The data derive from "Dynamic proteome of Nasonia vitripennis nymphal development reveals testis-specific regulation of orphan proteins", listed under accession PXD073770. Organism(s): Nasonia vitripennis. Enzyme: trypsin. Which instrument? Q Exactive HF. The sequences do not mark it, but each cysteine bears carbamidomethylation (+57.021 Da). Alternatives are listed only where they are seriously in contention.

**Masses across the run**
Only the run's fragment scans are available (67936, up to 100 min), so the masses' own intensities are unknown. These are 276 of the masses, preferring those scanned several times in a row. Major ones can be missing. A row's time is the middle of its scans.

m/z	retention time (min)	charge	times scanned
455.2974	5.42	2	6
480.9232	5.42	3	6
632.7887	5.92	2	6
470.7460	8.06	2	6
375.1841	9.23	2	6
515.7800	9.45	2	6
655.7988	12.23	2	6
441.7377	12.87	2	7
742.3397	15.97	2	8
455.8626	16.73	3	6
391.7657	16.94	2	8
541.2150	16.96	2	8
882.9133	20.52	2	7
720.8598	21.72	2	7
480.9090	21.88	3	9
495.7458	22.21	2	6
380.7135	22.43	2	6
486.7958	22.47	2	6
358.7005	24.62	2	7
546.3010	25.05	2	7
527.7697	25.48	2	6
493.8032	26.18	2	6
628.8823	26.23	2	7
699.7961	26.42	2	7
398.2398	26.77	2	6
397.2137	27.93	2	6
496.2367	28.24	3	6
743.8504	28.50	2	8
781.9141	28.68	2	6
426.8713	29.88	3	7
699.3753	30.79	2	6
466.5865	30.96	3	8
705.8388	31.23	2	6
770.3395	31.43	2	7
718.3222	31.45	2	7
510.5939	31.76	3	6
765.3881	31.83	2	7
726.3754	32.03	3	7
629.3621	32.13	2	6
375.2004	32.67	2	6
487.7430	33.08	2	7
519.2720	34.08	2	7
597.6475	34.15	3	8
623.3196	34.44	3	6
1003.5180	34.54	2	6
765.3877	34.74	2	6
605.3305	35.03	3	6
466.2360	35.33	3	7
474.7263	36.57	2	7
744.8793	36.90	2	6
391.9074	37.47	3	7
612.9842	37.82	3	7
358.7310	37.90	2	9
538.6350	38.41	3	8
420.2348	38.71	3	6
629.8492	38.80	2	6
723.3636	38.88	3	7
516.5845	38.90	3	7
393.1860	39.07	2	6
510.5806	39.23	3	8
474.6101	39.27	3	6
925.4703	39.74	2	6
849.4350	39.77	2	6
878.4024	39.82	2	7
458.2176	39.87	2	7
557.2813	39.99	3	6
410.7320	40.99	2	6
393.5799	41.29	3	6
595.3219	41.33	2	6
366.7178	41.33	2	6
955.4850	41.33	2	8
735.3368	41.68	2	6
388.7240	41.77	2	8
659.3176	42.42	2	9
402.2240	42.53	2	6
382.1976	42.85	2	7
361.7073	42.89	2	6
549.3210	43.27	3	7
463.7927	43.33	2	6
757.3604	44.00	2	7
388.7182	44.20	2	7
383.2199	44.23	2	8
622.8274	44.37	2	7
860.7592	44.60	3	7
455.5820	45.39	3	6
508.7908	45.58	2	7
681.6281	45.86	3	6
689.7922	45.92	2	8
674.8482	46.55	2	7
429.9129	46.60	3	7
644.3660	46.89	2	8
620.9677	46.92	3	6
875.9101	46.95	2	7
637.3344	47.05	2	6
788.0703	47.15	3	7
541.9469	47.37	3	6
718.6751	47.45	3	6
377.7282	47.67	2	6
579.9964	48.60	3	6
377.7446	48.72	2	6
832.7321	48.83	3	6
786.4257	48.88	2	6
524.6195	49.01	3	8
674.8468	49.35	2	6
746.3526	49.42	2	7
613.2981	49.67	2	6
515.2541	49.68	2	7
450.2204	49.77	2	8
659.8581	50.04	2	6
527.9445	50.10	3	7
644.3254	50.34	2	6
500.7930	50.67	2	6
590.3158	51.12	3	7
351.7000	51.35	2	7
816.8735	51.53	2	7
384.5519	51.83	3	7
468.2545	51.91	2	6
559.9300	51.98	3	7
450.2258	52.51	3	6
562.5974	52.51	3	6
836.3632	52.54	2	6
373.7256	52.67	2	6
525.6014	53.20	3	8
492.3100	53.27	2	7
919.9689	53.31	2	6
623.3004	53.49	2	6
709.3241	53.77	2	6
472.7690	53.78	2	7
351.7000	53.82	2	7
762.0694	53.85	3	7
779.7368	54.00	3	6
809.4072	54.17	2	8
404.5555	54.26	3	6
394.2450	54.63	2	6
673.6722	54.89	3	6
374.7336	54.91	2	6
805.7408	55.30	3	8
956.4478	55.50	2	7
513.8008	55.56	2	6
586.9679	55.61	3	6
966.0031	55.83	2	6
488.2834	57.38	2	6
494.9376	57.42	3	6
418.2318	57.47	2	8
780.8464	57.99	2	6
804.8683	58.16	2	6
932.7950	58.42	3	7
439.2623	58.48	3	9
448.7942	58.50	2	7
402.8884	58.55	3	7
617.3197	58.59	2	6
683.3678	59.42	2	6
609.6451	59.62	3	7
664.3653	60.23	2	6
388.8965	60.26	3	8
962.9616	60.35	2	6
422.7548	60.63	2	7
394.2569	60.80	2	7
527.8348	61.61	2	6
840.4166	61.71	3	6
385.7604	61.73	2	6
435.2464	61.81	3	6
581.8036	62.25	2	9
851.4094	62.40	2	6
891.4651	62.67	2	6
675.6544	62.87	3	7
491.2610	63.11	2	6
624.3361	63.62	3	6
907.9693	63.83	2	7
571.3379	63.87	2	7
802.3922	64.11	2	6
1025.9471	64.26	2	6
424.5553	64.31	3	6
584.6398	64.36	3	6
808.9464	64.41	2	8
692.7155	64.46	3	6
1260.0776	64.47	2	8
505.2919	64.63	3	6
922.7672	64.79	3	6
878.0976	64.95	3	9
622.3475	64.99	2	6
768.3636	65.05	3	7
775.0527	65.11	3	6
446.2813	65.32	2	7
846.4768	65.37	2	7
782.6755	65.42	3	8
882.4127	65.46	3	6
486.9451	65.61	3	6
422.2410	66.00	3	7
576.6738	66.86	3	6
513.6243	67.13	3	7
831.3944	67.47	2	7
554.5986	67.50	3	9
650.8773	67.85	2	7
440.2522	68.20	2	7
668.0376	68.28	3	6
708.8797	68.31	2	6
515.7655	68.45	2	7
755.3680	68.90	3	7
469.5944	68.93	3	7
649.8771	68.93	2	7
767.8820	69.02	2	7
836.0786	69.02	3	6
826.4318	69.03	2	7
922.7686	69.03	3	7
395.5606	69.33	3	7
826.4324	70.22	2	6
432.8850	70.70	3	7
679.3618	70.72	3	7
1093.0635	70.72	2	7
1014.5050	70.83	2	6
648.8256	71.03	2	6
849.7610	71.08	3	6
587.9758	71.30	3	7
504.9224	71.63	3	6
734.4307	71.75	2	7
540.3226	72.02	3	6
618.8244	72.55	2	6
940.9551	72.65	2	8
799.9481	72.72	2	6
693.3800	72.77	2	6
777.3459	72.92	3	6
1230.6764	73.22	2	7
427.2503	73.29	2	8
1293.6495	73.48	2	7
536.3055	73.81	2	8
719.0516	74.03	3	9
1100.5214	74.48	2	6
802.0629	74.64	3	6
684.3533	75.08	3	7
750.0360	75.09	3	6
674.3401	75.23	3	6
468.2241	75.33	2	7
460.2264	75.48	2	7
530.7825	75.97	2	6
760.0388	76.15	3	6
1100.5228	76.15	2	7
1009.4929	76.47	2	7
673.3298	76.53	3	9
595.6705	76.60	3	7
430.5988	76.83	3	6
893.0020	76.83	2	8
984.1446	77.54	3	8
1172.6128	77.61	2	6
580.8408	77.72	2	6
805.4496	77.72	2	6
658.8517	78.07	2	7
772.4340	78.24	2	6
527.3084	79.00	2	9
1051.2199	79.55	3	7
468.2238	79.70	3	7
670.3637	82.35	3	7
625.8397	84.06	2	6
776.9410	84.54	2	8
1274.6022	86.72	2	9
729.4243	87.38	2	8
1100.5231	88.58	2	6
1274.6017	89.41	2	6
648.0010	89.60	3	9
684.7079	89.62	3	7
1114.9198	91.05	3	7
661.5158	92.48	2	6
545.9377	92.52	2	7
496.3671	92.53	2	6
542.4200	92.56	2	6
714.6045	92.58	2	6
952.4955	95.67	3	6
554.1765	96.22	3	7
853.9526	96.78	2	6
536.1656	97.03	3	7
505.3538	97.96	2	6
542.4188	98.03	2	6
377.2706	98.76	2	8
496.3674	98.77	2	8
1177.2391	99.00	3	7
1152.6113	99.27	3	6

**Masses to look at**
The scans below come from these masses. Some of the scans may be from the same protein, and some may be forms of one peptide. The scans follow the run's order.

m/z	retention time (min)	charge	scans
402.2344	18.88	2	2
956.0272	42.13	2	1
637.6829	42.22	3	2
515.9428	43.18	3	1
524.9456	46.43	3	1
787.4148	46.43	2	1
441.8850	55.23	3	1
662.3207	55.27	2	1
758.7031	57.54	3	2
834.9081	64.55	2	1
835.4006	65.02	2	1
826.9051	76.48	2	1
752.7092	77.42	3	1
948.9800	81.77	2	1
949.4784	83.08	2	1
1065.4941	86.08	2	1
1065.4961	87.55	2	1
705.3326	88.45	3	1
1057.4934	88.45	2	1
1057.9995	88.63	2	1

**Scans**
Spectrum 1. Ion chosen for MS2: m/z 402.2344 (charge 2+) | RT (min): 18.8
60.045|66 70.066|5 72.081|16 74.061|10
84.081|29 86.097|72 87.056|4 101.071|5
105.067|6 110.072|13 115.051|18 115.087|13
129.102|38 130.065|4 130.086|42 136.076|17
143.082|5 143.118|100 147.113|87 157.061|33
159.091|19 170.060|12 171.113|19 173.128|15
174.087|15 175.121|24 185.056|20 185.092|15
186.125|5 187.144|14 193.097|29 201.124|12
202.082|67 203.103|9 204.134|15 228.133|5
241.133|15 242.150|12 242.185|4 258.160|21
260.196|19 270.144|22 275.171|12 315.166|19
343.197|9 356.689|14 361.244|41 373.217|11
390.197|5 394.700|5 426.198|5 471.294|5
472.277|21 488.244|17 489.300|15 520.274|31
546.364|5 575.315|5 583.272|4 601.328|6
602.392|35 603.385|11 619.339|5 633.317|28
Fragment matches: 147.113 -> y1; 260.196 -> y2; 361.244 -> y3; 489.300 -> y4; 602.392 -> y5; 202.082 -> b2; 315.166 -> b3; 129.102 -> y1-H2O; 130.086 -> y1-NH3; 242.185 -> y2-H2O; 471.294 -> y4-H2O; 472.277 -> y4-NH3; 185.056 -> b2-NH3; 426.198 -> b4-NH3; 60.045 -> a1; 174.087 -> a2; 242.150 -> int LQ; 343.197 -> int LQT; 74.061 -> Imm-T; 84.081 -> Imm-K-NH3; 86.097 -> Imm-L/I; 87.056 -> Imm-N; 101.071 -> Imm-Q
Leading candidate: SNLQTIK (confidence 0.99)
Protein: Chaoptin (A0A7M7GB86)
Further peaks fit a co-eluting peptide: GIGSVDAGK [z=2] - 171.113 -> b2; 204.134 -> y2; 228.133 -> b3; 275.171 -> y3; 390.197 -> y4; 633.317 -> y7

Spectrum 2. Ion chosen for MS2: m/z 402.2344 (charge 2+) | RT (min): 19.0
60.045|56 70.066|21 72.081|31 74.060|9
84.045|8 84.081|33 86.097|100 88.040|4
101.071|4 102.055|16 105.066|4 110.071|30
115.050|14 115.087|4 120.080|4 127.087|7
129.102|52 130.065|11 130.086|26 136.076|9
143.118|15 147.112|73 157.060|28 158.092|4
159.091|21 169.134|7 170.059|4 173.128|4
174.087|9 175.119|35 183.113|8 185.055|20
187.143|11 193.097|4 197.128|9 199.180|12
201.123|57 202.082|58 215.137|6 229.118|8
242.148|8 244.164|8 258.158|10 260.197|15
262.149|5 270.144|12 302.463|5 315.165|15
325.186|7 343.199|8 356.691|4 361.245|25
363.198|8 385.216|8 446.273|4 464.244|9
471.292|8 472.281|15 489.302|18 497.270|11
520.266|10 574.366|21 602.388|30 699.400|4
The same precursor as scan 1 and at about the same time. Shared peaks include scan 1's b2, b3, y1, y2, y3, y4 and y5.
Fragment matches: 147.112 -> y1; 260.197 -> y2; 361.245 -> y3; 489.302 -> y4; 602.388 -> y5; 202.082 -> b2; 315.165 -> b3; 129.102 -> y1-H2O; 130.086 -> y1-NH3; 471.292 -> y4-H2O; 472.281 -> y4-NH3; 699.400 -> y6-NH3; 185.055 -> b2-NH3; 60.045 -> a1; 174.087 -> a2; 187.143 -> int TI-CO; 197.128 -> int TI-H2O; 215.137 -> int TI; 242.148 -> int LQ; 325.186 -> int LQT-H2O; 343.199 -> int LQT; 74.060 -> Imm-T; 84.045 -> Imm-Q-NH3; 84.081 -> Imm-K-NH3; 86.097 -> Imm-L/I; 101.071 -> Imm-Q
Leading candidate: SNLQTIK (confidence 0.99)
Protein: Chaoptin (A0A7M7GB86)

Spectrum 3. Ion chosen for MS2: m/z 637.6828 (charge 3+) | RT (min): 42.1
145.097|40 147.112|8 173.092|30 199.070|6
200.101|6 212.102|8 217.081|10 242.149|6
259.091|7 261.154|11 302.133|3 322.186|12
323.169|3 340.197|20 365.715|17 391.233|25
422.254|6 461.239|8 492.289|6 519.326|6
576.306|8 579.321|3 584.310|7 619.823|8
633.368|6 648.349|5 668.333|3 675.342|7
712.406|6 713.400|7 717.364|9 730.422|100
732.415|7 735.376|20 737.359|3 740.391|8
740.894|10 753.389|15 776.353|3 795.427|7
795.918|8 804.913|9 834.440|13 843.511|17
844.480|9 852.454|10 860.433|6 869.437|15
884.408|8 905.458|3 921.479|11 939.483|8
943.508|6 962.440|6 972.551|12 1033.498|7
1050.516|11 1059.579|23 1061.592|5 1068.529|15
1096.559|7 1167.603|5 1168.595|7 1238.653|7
Fragment matches: 147.112 -> y1; 391.233 -> y3; 519.326 -> y4; 633.368 -> y5; 730.422 -> y6; 365.715 -> y6++; 843.511 -> y7; 422.254 -> y7++; 972.551 -> y8; 1059.579 -> y9; 795.427 -> y15++; 576.306 -> y16+++; 322.186 -> b3; 492.289 -> b5; 579.321 -> b6; 753.389 -> b8; 852.454 -> b9; 939.483 -> b10; 1068.529 -> b11; 713.400 -> y6-NH3; 648.349 -> b7-H2O; 735.376 -> b8-H2O; 834.440 -> b9-H2O; 921.479 -> b10-H2O; 461.239 -> b10-H2O++; 1050.516 -> b11-H2O; 199.070 -> int SE-H2O; 212.102 -> int PN; 217.081 -> int SE; 340.197 -> int PNK
Leading candidate: IAHGLSSSVSELPNKPFK (confidence 0.99)
Protein: Chaoptin (A0A7M7GB86)

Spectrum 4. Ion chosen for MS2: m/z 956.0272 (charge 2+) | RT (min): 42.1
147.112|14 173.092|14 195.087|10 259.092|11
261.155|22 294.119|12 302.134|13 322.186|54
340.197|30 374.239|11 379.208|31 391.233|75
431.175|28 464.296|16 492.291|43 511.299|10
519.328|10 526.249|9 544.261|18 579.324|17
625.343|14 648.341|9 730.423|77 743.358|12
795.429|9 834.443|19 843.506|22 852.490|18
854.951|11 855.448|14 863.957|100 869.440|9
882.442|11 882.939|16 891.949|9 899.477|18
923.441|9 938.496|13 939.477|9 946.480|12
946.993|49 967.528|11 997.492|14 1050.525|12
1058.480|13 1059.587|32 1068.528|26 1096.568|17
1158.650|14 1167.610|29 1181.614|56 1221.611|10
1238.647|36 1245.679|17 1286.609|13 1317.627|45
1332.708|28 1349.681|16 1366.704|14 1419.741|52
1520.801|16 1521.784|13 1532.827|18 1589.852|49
The same neutral mass as scan 3, at another charge and at about the same time. Shared peaks include that scan's b11, y1, y3, y4, y6, y7, y9 and y15++.
Fragment matches: 147.112 -> y1; 391.233 -> y3; 519.328 -> y4; 730.423 -> y6; 843.506 -> y7; 1059.587 -> y9; 1158.650 -> y10; 1245.679 -> y11; 1332.708 -> y12; 1419.741 -> y13; 1532.827 -> y14; 1589.852 -> y15; 795.429 -> y15++; 863.957 -> y16++; 899.477 -> y17++; 322.186 -> b3; 379.208 -> b4; 492.291 -> b5; 579.324 -> b6; 1068.528 -> b11; 1181.614 -> b12; 1520.801 -> b15; 854.951 -> y16-H2O++; 855.448 -> y16-NH3++; 648.341 -> b7-H2O; 834.443 -> b9-H2O; 1050.525 -> b11-H2O; 464.296 -> a5; 195.087 -> int HG; 340.197 -> int PNK
Leading candidate: IAHGLSSSVSELPNKPFK (confidence 0.90)
Protein: Chaoptin (A0A7M7GB86)
Further peaks fit a co-eluting peptide: TAEELQAAEDKVNHLNK [z=2] - 173.092 -> b2; 261.155 -> y2; 302.134 -> b3; 374.239 -> y3; 431.175 -> b4; 511.299 -> y4; 544.261 -> b5; 625.343 -> y5; 743.358 -> b7; 967.528 -> y8; 1096.568 -> y9; 1167.610 -> y10; 1238.647 -> y11; 1366.704 -> y12

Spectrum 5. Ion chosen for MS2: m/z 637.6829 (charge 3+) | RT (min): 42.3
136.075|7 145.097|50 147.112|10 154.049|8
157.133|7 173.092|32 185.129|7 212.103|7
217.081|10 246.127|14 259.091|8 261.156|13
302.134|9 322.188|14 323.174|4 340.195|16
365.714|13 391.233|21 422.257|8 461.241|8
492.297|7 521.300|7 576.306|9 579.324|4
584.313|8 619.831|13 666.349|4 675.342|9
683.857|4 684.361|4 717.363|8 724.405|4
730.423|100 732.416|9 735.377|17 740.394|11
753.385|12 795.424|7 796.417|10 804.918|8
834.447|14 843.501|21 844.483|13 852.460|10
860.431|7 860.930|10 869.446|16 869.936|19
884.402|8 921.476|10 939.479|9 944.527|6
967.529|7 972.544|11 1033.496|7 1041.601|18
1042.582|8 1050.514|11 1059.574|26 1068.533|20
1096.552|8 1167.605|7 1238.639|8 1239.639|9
The same precursor as scan 3 and at about the same time. Recurring here: scan 3's y6, y6++, y7, y7++, y8, y9, y15++ and y16+++.
Fragment matches: 147.112 -> y1; 391.233 -> y3; 730.423 -> y6; 365.714 -> y6++; 843.501 -> y7; 422.257 -> y7++; 972.544 -> y8; 1059.574 -> y9; 795.424 -> y15++; 576.306 -> y16+++; 185.129 -> b2; 322.188 -> b3; 492.297 -> b5; 579.324 -> b6; 666.349 -> b7; 753.385 -> b8; 852.460 -> b9; 939.479 -> b10; 1068.533 -> b11; 521.300 -> y9-H2O++; 735.377 -> b8-H2O; 834.447 -> b9-H2O; 921.476 -> b10-H2O; 461.241 -> b10-H2O++; 1050.514 -> b11-H2O; 157.133 -> a2; 212.103 -> int PN; 217.081 -> int SE; 340.195 -> int PNK; 584.313 -> int PNKPF
Leading candidate: IAHGLSSSVSELPNKPFK (confidence 0.99)
Protein: Chaoptin (A0A7M7GB86)
Further peaks fit a co-eluting peptide: TAEELQAAEDKVNHLNK [z=3] - 173.092 -> b2; 261.156 -> y2; 302.134 -> b3; 724.405 -> y6; 967.529 -> y8; 1167.605 -> y10; 1238.639 -> y11

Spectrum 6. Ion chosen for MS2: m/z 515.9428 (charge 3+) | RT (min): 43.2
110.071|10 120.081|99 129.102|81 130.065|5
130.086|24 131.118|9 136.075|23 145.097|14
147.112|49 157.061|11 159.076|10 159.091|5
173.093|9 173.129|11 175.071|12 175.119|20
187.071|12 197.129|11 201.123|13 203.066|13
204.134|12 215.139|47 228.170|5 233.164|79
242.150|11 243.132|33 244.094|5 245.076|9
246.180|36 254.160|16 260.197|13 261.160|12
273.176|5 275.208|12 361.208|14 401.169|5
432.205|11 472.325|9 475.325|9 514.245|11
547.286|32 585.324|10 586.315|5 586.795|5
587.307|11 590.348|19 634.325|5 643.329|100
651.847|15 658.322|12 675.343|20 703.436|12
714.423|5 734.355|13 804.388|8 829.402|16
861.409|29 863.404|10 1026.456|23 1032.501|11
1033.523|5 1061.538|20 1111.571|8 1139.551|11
Fragment matches: 147.112 -> y1; 275.208 -> y2; 475.325 -> y4; 590.348 -> y5; 703.436 -> y6; 1061.538 -> y9; 651.847 -> y11++; 243.132 -> b2; 129.102 -> y1-H2O; 130.086 -> y1-NH3; 586.795 -> y10-NH3++; 643.329 -> y11-NH3++; 215.139 -> a2
Leading candidate: IELQDNEIDSIKK isolated at M+1 (confidence 0.99)
Protein: Chaoptin (A0A7M7GB86)

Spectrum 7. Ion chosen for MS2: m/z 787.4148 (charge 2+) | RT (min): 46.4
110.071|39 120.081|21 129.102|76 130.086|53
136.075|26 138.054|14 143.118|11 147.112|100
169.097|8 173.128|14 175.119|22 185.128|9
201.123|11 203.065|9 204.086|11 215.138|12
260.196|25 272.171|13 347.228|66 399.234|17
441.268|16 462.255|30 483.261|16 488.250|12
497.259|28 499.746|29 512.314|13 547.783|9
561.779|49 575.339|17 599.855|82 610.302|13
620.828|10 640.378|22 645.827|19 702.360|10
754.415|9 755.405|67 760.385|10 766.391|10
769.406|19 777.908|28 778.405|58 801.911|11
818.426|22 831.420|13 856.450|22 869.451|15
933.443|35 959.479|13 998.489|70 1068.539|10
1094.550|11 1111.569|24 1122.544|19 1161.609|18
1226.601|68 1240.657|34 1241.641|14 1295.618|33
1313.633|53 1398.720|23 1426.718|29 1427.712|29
Fragment matches: 147.112 -> y1; 260.196 -> y2; 347.228 -> y3; 462.255 -> y4; 575.339 -> y5; 818.426 -> y7; 933.443 -> y8; 399.234 -> b3; 512.314 -> b4; 640.378 -> b5; 755.405 -> b6; 869.451 -> b7; 998.489 -> b8; 499.746 -> b8++; 1111.569 -> b9; 1226.601 -> b10; 1313.633 -> b11; 1426.718 -> b12; 129.102 -> y1-H2O; 130.086 -> y1-NH3; 1398.720 -> y12-H2O; 1094.550 -> b9-NH3; 547.783 -> b9-NH3++; 1295.618 -> b11-H2O; 777.908 -> p-H2O++; 778.405 -> p-NH3++; 173.128 -> int SI-CO; 201.123 -> int SI; 203.065 -> int DS; 1427.712 -> b12 isotope
Leading candidate: RIELQDNEIDSIK isolated at M+1 (confidence 0.99)
Protein: Chaoptin (A0A7M7GB86)

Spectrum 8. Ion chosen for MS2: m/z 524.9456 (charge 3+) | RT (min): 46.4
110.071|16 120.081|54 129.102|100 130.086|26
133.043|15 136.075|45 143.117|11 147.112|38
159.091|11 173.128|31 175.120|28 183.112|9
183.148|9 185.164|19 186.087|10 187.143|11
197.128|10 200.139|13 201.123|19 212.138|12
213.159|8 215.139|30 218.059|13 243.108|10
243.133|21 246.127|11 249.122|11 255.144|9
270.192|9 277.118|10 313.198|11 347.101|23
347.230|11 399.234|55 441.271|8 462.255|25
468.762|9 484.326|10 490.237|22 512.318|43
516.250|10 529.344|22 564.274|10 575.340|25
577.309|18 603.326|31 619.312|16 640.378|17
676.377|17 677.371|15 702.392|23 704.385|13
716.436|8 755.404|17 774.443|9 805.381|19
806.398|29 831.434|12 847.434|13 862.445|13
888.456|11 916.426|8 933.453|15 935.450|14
Fragment matches: 147.112 -> y1; 347.230 -> y3; 462.255 -> y4; 575.340 -> y5; 704.385 -> y6; 933.453 -> y8; 270.192 -> b2; 399.234 -> b3; 512.318 -> b4; 640.378 -> b5; 755.404 -> b6; 129.102 -> y1-H2O; 130.086 -> y1-NH3; 916.426 -> y8-NH3; 484.326 -> a4
Leading candidate: RIELQDNEIDSIK (confidence 0.99)
Protein: Chaoptin (A0A7M7GB86)
Further peaks fit a co-eluting peptide: CGEVIWER [z=2] - 175.120 -> y1; 218.059 -> b2; 347.101 -> b3; 603.326 -> y4; 702.392 -> y5; 831.434 -> y6; 888.456 -> y7

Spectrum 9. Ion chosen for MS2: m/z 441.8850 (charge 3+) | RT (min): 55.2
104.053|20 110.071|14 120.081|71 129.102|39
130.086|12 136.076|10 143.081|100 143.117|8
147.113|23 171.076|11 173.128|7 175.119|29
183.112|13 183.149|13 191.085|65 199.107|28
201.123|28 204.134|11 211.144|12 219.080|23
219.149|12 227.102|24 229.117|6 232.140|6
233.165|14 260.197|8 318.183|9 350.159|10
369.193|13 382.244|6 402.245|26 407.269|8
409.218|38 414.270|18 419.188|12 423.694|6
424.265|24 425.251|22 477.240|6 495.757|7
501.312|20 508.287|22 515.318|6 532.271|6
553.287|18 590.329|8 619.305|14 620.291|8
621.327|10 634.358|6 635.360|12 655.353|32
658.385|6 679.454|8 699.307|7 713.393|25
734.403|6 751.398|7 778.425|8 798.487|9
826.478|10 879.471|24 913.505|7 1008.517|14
Fragment matches: 147.113 -> y1; 260.197 -> y2; 407.269 -> y3; 204.134 -> y3++; 778.425 -> y6; 879.471 -> y7; 1008.517 -> y8; 553.287 -> y9++; 369.193 -> y9+++; 219.080 -> b2; 129.102 -> y1-H2O; 130.086 -> y1-NH3; 495.757 -> y8-H2O++; 191.085 -> a2; 699.307 -> int PETSFH; 104.053 -> Imm-M; 110.071 -> Imm-H; 120.081 -> Imm-F
Leading candidate: SMPETSFHFLK (confidence 0.99)
Protein: Chaoptin (A0A7M7GB86)
Further peaks fit a co-eluting peptide: EHPLLLSIEDR [z=3] - 175.119 -> y1; 419.188 -> y3; 532.271 -> y4; 590.329 -> b5; 619.305 -> y5

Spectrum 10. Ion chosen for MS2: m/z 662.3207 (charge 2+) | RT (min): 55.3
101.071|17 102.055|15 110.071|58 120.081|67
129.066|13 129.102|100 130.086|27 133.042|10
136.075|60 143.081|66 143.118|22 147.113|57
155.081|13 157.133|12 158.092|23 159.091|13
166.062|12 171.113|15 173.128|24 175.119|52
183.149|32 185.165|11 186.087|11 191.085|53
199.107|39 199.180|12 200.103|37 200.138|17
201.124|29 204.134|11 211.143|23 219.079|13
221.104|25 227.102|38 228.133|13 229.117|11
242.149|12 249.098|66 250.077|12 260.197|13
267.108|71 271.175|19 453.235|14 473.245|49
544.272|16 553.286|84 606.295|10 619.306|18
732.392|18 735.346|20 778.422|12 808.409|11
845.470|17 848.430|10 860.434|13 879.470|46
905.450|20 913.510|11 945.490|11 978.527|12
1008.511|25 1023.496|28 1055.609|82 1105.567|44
The same neutral mass as scan 9, in a different charge state and at about the same time. Recurring here: scan 9's b2, y1, y2, y6, y7, y8 and y9++.
Fragment matches: 147.113 -> y1; 260.197 -> y2; 778.422 -> y6; 879.470 -> y7; 1008.511 -> y8; 1105.567 -> y9; 553.286 -> y9++; 219.079 -> b2; 129.102 -> y1-H2O; 130.086 -> y1-NH3; 191.085 -> a2; 102.055 -> Imm-E; 110.071 -> Imm-H; 120.081 -> Imm-F
Leading candidate: SMPETSFHFLK (confidence 0.99)
Protein: Chaoptin (A0A7M7GB86)

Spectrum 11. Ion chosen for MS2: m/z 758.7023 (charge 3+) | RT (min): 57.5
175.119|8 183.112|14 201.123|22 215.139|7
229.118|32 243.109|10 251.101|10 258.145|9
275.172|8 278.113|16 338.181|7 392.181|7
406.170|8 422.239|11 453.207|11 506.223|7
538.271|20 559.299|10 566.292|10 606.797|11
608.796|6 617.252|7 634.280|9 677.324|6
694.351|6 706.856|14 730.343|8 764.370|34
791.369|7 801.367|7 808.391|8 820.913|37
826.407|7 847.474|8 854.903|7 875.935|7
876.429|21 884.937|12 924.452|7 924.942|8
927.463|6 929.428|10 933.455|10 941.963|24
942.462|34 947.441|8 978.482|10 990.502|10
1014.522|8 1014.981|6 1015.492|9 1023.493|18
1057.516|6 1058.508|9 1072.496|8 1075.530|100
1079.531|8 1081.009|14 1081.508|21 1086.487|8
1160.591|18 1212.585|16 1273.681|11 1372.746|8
Fragment matches: 275.172 -> y2; 422.239 -> y3; 559.299 -> y4; 978.482 -> y8; 1075.530 -> y9; 538.271 -> y9++; 1212.585 -> y10; 606.797 -> y10++; 706.856 -> y12++; 764.370 -> y13++; 820.913 -> y14++; 884.937 -> y15++; 941.963 -> y16++; 1023.493 -> y17++; 1081.009 -> y18++; 229.118 -> b2; 392.181 -> b3; 506.223 -> b4; 634.280 -> b5; 677.324 -> b12++; 258.145 -> y2-NH3; 1057.516 -> y9-H2O; 1058.508 -> y9-NH3; 875.935 -> y15-H2O++; 876.429 -> y15-NH3++; 933.455 -> y16-NH3++; 1014.981 -> y17-NH3++; 1072.496 -> y18-NH3++; 617.252 -> b5-NH3; 730.343 -> b6-NH3; 201.123 -> a2; 243.109 -> int NQ; 278.113 -> int YN; 338.181 -> int SLH; 406.170 -> int YNQ; 453.207 -> int DSLH; 942.462 -> y16++ isotope; 1081.508 -> y18++ isotope
Leading candidate: LDYNQIDSLHPGSFQHFQK (confidence 0.99)
Protein: Chaoptin (A0A7M7GB86)

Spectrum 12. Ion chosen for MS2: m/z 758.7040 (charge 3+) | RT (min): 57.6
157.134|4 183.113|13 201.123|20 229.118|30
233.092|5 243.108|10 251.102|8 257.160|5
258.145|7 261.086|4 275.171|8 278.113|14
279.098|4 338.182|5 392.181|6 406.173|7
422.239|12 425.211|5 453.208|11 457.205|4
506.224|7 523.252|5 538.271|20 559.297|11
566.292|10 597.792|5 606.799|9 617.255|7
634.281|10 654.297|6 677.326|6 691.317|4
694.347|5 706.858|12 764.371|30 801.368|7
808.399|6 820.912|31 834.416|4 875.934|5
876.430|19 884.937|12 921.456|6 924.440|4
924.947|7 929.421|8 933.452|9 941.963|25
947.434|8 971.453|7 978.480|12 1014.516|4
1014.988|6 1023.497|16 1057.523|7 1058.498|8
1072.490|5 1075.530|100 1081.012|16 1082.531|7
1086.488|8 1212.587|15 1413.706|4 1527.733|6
Same precursor as scan 11 and at about the same time. Shared peaks include that scan's y10++, y12++, y13++, y14++, y15++, y16++, y17++ and y18++.
Fragment matches: 275.171 -> y2; 422.239 -> y3; 559.297 -> y4; 834.416 -> y6; 921.456 -> y7; 978.480 -> y8; 1075.530 -> y9; 538.271 -> y9++; 1212.587 -> y10; 606.799 -> y10++; 706.858 -> y12++; 1527.733 -> y13; 764.371 -> y13++; 820.912 -> y14++; 884.937 -> y15++; 941.963 -> y16++; 1023.497 -> y17++; 1081.012 -> y18++; 229.118 -> b2; 392.181 -> b3; 506.224 -> b4; 634.281 -> b5; 677.326 -> b12++; 257.160 -> y2-H2O; 258.145 -> y2-NH3; 1057.523 -> y9-H2O; 1058.498 -> y9-NH3; 597.792 -> y10-H2O++; 875.934 -> y15-H2O++; 876.430 -> y15-NH3++; 933.452 -> y16-NH3++; 1014.988 -> y17-NH3++; 1072.490 -> y18-NH3++; 617.255 -> b5-NH3; 201.123 -> a2; 243.108 -> int NQ; 251.102 -> int DY-CO; 278.113 -> int YN; 279.098 -> int DY; 338.182 -> int SLH; 406.173 -> int YNQ; 453.208 -> int DSLH; 654.297 -> int PGSFQH
Leading candidate: LDYNQIDSLHPGSFQHFQK (confidence 0.99)
Protein: Chaoptin (A0A7M7GB86)

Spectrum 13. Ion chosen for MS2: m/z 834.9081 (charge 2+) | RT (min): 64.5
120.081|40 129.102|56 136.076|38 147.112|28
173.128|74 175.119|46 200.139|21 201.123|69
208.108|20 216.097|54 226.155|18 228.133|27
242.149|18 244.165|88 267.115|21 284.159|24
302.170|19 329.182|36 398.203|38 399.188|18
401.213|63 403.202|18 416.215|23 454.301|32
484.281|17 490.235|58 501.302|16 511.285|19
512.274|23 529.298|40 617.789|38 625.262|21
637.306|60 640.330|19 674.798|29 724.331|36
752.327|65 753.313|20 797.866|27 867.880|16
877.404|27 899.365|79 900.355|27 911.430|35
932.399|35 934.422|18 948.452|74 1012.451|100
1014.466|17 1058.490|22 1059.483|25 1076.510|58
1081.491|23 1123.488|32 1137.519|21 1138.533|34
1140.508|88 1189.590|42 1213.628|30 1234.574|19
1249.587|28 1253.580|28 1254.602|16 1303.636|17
Fragment matches: 175.119 -> y1; 403.202 -> y3; 490.235 -> y4; 637.306 -> y5; 752.327 -> y6; 899.365 -> y7; 1012.451 -> y8; 1140.508 -> y9; 1253.580 -> y10; 201.123 -> b2; 302.170 -> b3; 416.215 -> b4; 529.298 -> b5; 948.452 -> y8-CH4SO; 1076.510 -> y9-CH4SO; 1123.488 -> y9-NH3; 1189.590 -> y10-CH4SO; 1303.636 -> y11-CH4SO; 284.159 -> b3-H2O; 398.203 -> b4-H2O; 399.188 -> b4-NH3; 511.285 -> b5-H2O; 512.274 -> b5-NH3; 640.330 -> b6-NH3; 1249.587 -> b11-NH3; 173.128 -> a2; 501.302 -> a5; 200.139 -> int NL-CO; 216.097 -> int TN; 228.133 -> int NL; 242.149 -> int LQ; 329.182 -> int LTN; 120.081 -> Imm-F
Leading candidate: SLTNLQLM(+15.99)DFSNNR (confidence 0.99)
Protein: Chaoptin (A0A7M7GB86)

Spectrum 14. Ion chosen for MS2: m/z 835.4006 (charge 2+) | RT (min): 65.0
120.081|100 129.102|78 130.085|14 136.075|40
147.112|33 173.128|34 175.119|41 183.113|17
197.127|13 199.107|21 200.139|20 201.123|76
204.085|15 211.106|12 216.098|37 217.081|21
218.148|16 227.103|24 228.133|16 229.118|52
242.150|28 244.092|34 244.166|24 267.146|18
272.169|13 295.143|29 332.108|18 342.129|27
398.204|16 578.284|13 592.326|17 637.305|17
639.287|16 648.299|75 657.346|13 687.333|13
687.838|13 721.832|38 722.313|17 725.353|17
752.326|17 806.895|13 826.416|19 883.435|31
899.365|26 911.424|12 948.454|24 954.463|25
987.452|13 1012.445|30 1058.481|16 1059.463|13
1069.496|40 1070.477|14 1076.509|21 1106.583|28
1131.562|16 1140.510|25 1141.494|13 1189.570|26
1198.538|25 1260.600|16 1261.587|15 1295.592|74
Fragment matches: 175.119 -> y1; 637.305 -> y5; 752.326 -> y6; 899.365 -> y7; 1012.445 -> y8; 1140.510 -> y9; 201.123 -> b2; 948.454 -> y8-CH4SO; 1076.509 -> y9-CH4SO; 183.113 -> b2-H2O; 398.204 -> b4-H2O; 173.128 -> a2; 120.081 -> Imm-F
Leading candidate: SLTNLQLM(+15.99)DFSNNR isolated at M+1 (confidence 0.85); or SLTNLQ(+0.98)LM(+15.99)DFSNNR (confidence 0.10)
The extra dalton could be deamidation or an isotope peak.
Protein: Chaoptin (A0A7M7GB86)

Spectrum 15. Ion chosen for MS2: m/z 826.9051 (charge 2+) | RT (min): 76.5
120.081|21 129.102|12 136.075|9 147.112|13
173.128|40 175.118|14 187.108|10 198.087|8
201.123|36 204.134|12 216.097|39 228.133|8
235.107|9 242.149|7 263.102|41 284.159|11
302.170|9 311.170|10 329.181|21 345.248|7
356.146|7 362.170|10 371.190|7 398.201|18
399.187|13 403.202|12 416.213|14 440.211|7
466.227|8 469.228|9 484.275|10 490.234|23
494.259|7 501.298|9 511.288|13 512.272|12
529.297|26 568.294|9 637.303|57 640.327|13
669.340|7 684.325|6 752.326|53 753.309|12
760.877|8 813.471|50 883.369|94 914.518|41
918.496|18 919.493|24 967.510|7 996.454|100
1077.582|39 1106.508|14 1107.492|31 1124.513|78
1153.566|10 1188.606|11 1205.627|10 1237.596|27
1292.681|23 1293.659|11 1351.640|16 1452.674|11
Compared with scan 13, this peptide measures about 16.01 Da lighter. Shared peaks include scan 13's b3, b4, b5, y1, y3, y4, y5 and y6. Moved by the same mass: that scan's y7 to 883.369, y8 to 996.454, y9 to 1124.513, y10 to 1237.596.
Fragment matches: 175.118 -> y1; 403.202 -> y3; 490.234 -> y4; 637.303 -> y5; 752.326 -> y6; 883.369 -> y7; 996.454 -> y8; 1124.513 -> y9; 1237.596 -> y10; 1351.640 -> y11; 1452.674 -> y12; 201.123 -> b2; 302.170 -> b3; 416.213 -> b4; 529.297 -> b5; 1106.508 -> y9-H2O; 1107.492 -> y9-NH3; 284.159 -> b3-H2O; 398.201 -> b4-H2O; 399.187 -> b4-NH3; 511.288 -> b5-H2O; 512.272 -> b5-NH3; 640.327 -> b6-NH3; 173.128 -> a2; 501.298 -> a5; 198.087 -> int TN-H2O; 216.097 -> int TN; 228.133 -> int NL; 235.107 -> int FS; 242.149 -> int LQ; 263.102 -> int DF; 311.170 -> int LTN-H2O; 329.181 -> int LTN; 120.081 -> Imm-F
Leading candidate: SLTNLQLMDFSNNR (confidence 0.99)
Protein: Chaoptin (A0A7M7GB86)

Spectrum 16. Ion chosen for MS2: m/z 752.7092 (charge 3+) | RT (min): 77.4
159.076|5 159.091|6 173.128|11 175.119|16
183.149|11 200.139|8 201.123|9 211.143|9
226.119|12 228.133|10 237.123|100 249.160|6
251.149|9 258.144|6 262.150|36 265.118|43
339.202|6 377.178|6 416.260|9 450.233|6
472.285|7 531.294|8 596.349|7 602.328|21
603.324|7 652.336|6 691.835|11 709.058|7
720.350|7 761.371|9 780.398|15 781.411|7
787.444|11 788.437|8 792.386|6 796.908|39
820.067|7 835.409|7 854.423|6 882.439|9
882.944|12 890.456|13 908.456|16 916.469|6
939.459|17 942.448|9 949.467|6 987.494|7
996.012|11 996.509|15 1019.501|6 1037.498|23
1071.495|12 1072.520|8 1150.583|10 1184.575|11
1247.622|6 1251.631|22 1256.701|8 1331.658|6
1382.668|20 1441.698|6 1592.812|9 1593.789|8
Fragment matches: 175.119 -> y1; 262.150 -> y2; 377.178 -> y3; 652.336 -> y5; 780.398 -> y7; 908.456 -> y8; 1037.498 -> y9; 1150.583 -> y10; 1251.631 -> y11; 1382.668 -> y12; 691.835 -> y12++; 1592.812 -> y14; 796.908 -> y14++; 882.439 -> y16++; 939.459 -> y17++; 265.118 -> b2; 987.494 -> y18-NH3++; 237.123 -> a2; 183.149 -> int PI-CO; 200.139 -> int LN-CO; 211.143 -> int PI; 228.133 -> int LN; 882.944 -> y16++ isotope
Leading candidate: TYLNGNPIMTIEQGAFKDSR isolated at M+1 (confidence 0.95)
Protein: Chaoptin (A0A7M7GB86)

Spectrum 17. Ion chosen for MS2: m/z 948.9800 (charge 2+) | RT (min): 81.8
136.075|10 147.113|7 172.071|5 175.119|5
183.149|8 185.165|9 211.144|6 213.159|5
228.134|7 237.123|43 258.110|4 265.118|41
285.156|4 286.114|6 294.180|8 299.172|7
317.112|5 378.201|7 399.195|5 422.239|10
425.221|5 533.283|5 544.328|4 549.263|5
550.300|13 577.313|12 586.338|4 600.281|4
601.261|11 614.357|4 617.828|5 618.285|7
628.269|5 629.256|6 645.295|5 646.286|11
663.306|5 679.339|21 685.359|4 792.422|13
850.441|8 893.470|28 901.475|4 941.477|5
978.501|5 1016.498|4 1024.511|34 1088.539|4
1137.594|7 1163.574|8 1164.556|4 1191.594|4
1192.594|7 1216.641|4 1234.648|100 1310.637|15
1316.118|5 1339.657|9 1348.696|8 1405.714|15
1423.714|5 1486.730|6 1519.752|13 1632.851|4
Fragment matches: 147.113 -> y1; 294.180 -> y2; 422.239 -> y4; 550.300 -> y5; 679.339 -> y6; 792.422 -> y7; 893.470 -> y8; 1024.511 -> y9; 1137.594 -> y10; 1234.648 -> y11; 617.828 -> y11++; 1348.696 -> y12; 1405.714 -> y13; 1519.752 -> y14; 1632.851 -> y15; 265.118 -> b2; 378.201 -> b3; 549.263 -> b5; 663.306 -> b6; 1216.641 -> y11-H2O; 645.295 -> b6-H2O; 646.286 -> b6-NH3; 237.123 -> a2; 172.071 -> int NG; 183.149 -> int PI-CO; 211.144 -> int PI; 228.134 -> int LN; 258.110 -> int EQ; 285.156 -> int LNG; 286.114 -> int NGN; 399.195 -> int LNGN; 685.359 -> int PIMTIE; 136.075 -> Imm-Y
Leading candidate: TYLNGNPIMTIEQGAFK (confidence 0.99)
Protein: Chaoptin (A0A7M7GB86)

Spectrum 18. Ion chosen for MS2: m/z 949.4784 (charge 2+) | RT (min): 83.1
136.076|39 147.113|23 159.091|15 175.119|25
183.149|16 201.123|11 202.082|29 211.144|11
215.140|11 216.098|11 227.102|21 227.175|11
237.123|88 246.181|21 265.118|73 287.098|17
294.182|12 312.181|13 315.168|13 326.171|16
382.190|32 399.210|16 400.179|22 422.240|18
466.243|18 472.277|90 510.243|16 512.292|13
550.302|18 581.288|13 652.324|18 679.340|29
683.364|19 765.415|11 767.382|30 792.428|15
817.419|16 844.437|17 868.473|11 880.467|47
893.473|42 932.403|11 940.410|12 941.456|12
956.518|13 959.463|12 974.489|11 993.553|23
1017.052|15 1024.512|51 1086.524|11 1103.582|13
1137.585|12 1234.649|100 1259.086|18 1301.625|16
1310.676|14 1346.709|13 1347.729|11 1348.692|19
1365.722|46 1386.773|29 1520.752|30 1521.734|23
Compared with scan 17, this peptide measures about 1.00 Da heavier. Recurring here: that scan's y4, y5, y6, y7, y8, y9, y11 and y12. Moved by the same mass: scan 17's y14 to 1520.752.
Fragment matches: 147.113 -> y1; 294.182 -> y2; 422.240 -> y4; 550.302 -> y5; 679.340 -> y6; 792.428 -> y7; 893.473 -> y8; 1024.512 -> y9; 1234.649 -> y11; 1348.692 -> y12; 1520.752 -> y14; 817.419 -> y15++; 265.118 -> b2; 237.123 -> a2; 287.098 -> int N(+0.98)GN; 136.076 -> Imm-Y
Leading candidate: TYLN(+0.98)GNPIMTIEQGAFK (confidence 0.95)
Protein: Chaoptin (A0A7M7GB86)

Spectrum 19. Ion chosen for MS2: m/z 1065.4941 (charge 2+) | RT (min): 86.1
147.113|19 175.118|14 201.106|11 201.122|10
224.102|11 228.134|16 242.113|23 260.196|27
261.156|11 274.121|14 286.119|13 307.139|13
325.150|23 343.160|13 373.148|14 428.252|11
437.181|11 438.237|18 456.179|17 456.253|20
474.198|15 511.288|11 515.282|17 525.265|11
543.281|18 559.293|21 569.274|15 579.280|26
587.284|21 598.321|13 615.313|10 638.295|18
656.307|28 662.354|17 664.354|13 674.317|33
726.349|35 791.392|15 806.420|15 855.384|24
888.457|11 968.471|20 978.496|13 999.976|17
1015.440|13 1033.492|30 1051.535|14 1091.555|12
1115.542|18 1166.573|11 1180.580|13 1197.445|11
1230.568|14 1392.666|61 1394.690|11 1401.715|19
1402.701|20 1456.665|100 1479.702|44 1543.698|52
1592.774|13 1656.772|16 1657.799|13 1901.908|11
Fragment matches: 147.113 -> y1; 260.196 -> y2; 579.280 -> y5; 726.349 -> y6; 855.384 -> y7; 968.471 -> y8; 1115.542 -> y9; 1230.568 -> y10; 1456.665 -> y12; 1543.698 -> y13; 1656.772 -> y14; 999.976 -> y18++; 286.119 -> b3; 373.148 -> b4; 474.198 -> b5; 587.284 -> b6; 674.317 -> b7; 1015.440 -> b10; 515.282 -> y5-CH4SO; 662.354 -> y6-CH4SO; 791.392 -> y7-CH4SO; 1166.573 -> y10-CH4SO; 1392.666 -> y12-CH4SO; 1479.702 -> y13-CH4SO; 1592.774 -> y14-CH4SO; 569.274 -> b6-H2O; 656.307 -> b7-H2O; 201.106 -> a2; 559.293 -> a6; 1033.492 -> p-CH4SO++; 201.122 -> int LS; 224.102 -> int PGS-H2O; 242.113 -> int PGS; 343.160 -> int PGST
Leading candidate: MPGSTLSPEDFLEFGM(+15.99)DIK (confidence 0.99)
Protein: Chaoptin (A0A7M7GB86)

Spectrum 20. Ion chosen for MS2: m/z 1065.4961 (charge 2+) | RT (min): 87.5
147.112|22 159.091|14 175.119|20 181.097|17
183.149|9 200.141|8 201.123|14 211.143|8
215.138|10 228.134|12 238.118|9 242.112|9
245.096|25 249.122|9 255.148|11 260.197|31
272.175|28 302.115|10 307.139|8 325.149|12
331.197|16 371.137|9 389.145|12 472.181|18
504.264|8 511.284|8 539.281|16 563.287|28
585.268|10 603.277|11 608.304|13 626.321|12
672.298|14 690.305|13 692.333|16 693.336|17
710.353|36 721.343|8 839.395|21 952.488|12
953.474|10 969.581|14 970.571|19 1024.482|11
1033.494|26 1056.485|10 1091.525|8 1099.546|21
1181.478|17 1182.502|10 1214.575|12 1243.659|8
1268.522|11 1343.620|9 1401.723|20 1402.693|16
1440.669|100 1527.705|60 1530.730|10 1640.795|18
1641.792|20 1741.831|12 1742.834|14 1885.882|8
Fragment matches: 147.112 -> y1; 260.197 -> y2; 563.287 -> y5; 710.353 -> y6; 839.395 -> y7; 952.488 -> y8; 1099.546 -> y9; 1214.575 -> y10; 1343.620 -> y11; 1440.669 -> y12; 1527.705 -> y13; 1640.795 -> y14; 1741.831 -> y15; 1885.882 -> y17; 245.096 -> b2; 302.115 -> b3; 389.145 -> b4; 603.277 -> b6; 690.305 -> b7; 692.333 -> y6-H2O; 693.336 -> y6-NH3; 181.097 -> b2-CH4SO; 238.118 -> b3-CH4SO; 325.149 -> b4-CH4SO; 371.137 -> b4-H2O; 472.181 -> b5-H2O; 539.281 -> b6-CH4SO; 585.268 -> b6-H2O; 672.298 -> b7-H2O; 1033.494 -> p-CH4SO++; 1056.485 -> p-H2O++; 201.123 -> int LS; 215.138 -> int TL; 242.112 -> int PGS; 1641.792 -> y14 isotope; 1742.834 -> y15 isotope
Leading candidate: M(+15.99)PGSTLSPEDFLEFGMDIK (confidence 0.99)
Protein: Chaoptin (A0A7M7GB86)

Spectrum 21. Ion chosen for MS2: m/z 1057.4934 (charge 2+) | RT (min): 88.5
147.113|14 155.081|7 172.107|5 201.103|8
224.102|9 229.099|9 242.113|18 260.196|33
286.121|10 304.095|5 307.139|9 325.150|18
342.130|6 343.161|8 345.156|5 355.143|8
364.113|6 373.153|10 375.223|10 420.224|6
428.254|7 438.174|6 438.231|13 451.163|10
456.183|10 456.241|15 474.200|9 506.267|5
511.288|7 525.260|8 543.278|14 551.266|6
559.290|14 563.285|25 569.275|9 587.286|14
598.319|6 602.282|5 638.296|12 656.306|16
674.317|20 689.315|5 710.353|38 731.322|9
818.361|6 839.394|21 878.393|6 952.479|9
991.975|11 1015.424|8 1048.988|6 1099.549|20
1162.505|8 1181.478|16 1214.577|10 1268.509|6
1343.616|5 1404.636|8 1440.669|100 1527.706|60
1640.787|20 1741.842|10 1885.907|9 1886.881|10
Relative to scan 19, this peptide measures about 16.00 Da lighter. Recurring here: that scan's b3, b4, b5, b6, b7, y1 and y2. Shifted by that mass: scan 19's y5 to 563.285, y6 to 710.353, y7 to 839.394, y8 to 952.479, y9 to 1099.549.
Fragment matches: 147.113 -> y1; 260.196 -> y2; 375.223 -> y3; 506.267 -> y4; 563.285 -> y5; 710.353 -> y6; 839.394 -> y7; 952.479 -> y8; 1099.549 -> y9; 1214.577 -> y10; 1343.616 -> y11; 1440.669 -> y12; 1527.706 -> y13; 1640.787 -> y14; 1741.842 -> y15; 991.975 -> y18++; 229.099 -> b2; 286.121 -> b3; 373.153 -> b4; 474.200 -> b5; 587.286 -> b6; 674.317 -> b7; 1162.505 -> b11; 1404.636 -> b13; 355.143 -> b4-H2O; 569.275 -> b6-H2O; 656.306 -> b7-H2O; 201.103 -> a2; 345.156 -> a4; 559.290 -> a6; 1048.988 -> p-NH3++; 155.081 -> int PG; 224.102 -> int PGS-H2O; 242.113 -> int PGS; 304.095 -> int GMD; 342.130 -> int PED; 343.161 -> int PGST; 451.163 -> int FGMD; 456.241 -> int PGSTL; 543.278 -> int PGSTLS; 602.282 -> int PEDFL; 731.322 -> int PEDFLE
Leading candidate: MPGSTLSPEDFLEFGMDIK (confidence 0.99)
Protein: Chaoptin (A0A7M7GB86)

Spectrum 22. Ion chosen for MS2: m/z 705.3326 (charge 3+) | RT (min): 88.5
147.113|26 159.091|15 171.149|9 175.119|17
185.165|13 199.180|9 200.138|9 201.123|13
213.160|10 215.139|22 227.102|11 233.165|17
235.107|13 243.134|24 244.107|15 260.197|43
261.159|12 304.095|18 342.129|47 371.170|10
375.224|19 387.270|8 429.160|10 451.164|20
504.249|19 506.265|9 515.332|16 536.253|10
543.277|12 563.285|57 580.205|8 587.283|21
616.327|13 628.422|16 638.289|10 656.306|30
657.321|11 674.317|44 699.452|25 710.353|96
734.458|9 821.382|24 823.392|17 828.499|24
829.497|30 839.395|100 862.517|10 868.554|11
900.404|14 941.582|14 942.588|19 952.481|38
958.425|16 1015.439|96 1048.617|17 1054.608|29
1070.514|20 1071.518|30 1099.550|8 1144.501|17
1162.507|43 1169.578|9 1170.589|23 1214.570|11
The same neutral mass as scan 21, at another charge and at about the same time. Recurring here: that scan's y3, y4, y5, y6, y7, y8, y9 and y10.
Fragment matches: 147.113 -> y1; 260.197 -> y2; 375.224 -> y3; 506.265 -> y4; 563.285 -> y5; 710.353 -> y6; 839.395 -> y7; 952.481 -> y8; 1099.550 -> y9; 1214.570 -> y10; 587.283 -> b6; 674.317 -> b7; 900.404 -> b9; 1015.439 -> b10; 1162.507 -> b11; 821.382 -> y7-H2O; 656.306 -> b7-H2O; 1144.501 -> b11-H2O; 201.123 -> int LS; 215.139 -> int TL; 227.102 -> int PE; 233.165 -> int FL-CO; 243.134 -> int LE; 261.159 -> int FL; 304.095 -> int GMD; 342.129 -> int PED; 429.160 -> int SPED; 451.164 -> int FGMD; 543.277 -> int PGSTLS
Leading candidate: MPGSTLSPEDFLEFGMDIK (confidence 0.98)
Protein: Chaoptin (A0A7M7GB86)
Further peaks fit a co-eluting peptide: YLEHLEDGLVLEALQVLR [z=3] - 175.119 -> y1; 387.270 -> y3; 515.332 -> y4; 699.452 -> y6; 941.582 -> y8; 1070.514 -> b9; 1169.578 -> b10

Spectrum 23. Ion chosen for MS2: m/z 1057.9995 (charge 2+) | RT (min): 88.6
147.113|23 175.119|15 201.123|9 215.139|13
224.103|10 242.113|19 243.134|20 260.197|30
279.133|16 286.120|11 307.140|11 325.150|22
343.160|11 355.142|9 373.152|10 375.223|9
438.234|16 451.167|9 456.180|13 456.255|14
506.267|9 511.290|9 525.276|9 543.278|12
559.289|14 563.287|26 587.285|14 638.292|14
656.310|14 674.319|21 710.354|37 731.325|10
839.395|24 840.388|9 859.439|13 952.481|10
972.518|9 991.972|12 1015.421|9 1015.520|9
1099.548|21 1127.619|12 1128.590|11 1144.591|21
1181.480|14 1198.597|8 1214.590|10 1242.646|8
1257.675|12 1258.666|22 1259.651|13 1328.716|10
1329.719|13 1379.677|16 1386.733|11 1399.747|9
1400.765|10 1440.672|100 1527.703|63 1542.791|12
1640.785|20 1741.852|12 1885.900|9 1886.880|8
Fragment matches: 147.113 -> y1; 260.197 -> y2; 375.223 -> y3; 506.267 -> y4; 563.287 -> y5; 710.354 -> y6; 839.395 -> y7; 952.481 -> y8; 1099.548 -> y9; 1214.590 -> y10; 1440.672 -> y12; 1527.703 -> y13; 1640.785 -> y14; 1741.852 -> y15; 1885.900 -> y17; 991.972 -> y18++; 286.120 -> b3; 373.152 -> b4; 587.285 -> b6; 674.319 -> b7; 355.142 -> b4-H2O; 656.310 -> b7-H2O; 559.289 -> a6; 201.123 -> int LS; 215.139 -> int TL; 224.103 -> int PGS-H2O; 242.113 -> int PGS; 243.134 -> int LE; 343.160 -> int PGST; 451.167 -> int FGMD; 543.278 -> int PGSTLS; 731.325 -> int PEDFLE
Leading candidate: MPGSTLSPEDFLEFGMDIK isolated at M+1 (confidence 0.99)
Protein: Chaoptin (A0A7M7GB86)

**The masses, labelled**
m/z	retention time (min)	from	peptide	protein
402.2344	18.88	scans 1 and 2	SNLQTIK	Chaoptin (A0A7M7GB86)
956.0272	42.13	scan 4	IAHGLSSSVSELPNKPFK	Chaoptin (A0A7M7GB86)
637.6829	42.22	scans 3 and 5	IAHGLSSSVSELPNKPFK	Chaoptin (A0A7M7GB86)
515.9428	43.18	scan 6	IELQDNEIDSIKK isolated at M+1	Chaoptin (A0A7M7GB86)
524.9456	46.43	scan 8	RIELQDNEIDSIK	Chaoptin (A0A7M7GB86)
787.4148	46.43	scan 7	RIELQDNEIDSIK isolated at M+1	Chaoptin (A0A7M7GB86)
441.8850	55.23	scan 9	SMPETSFHFLK	Chaoptin (A0A7M7GB86)
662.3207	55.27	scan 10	SMPETSFHFLK	Chaoptin (A0A7M7GB86)
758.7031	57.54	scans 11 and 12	LDYNQIDSLHPGSFQHFQK	Chaoptin (A0A7M7GB86)
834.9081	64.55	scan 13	SLTNLQLM(+15.99)DFSNNR	Chaoptin (A0A7M7GB86)
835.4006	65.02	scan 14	SLTNLQLM(+15.99)DFSNNR isolated at M+1	Chaoptin (A0A7M7GB86)
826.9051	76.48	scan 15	SLTNLQLMDFSNNR	Chaoptin (A0A7M7GB86)
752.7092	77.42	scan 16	TYLNGNPIMTIEQGAFKDSR isolated at M+1	Chaoptin (A0A7M7GB86)
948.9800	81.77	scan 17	TYLNGNPIMTIEQGAFK	Chaoptin (A0A7M7GB86)
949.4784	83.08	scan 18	TYLN(+0.98)GNPIMTIEQGAFK	Chaoptin (A0A7M7GB86)
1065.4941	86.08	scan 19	MPGSTLSPEDFLEFGM(+15.99)DIK	Chaoptin (A0A7M7GB86)
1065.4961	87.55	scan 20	M(+15.99)PGSTLSPEDFLEFGMDIK	Chaoptin (A0A7M7GB86)
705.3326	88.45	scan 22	MPGSTLSPEDFLEFGMDIK	Chaoptin (A0A7M7GB86)
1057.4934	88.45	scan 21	MPGSTLSPEDFLEFGMDIK	Chaoptin (A0A7M7GB86)
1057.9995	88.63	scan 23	MPGSTLSPEDFLEFGMDIK isolated at M+1	Chaoptin (A0A7M7GB86)

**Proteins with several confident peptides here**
- Scans 1, 2, 3, 4, 5, 6, 7, 8, 9, 10, 11, 12, 13, 14, 15, 16, 17, 18, 19, 20, 21, 22 and 23: 10 peptides of Chaoptin (A0A7M7GB86). These scans cover residues 280-298, 302-321, 435-453, 460-466, 506-537, 540-550 and 554-567 of its 1295 residues.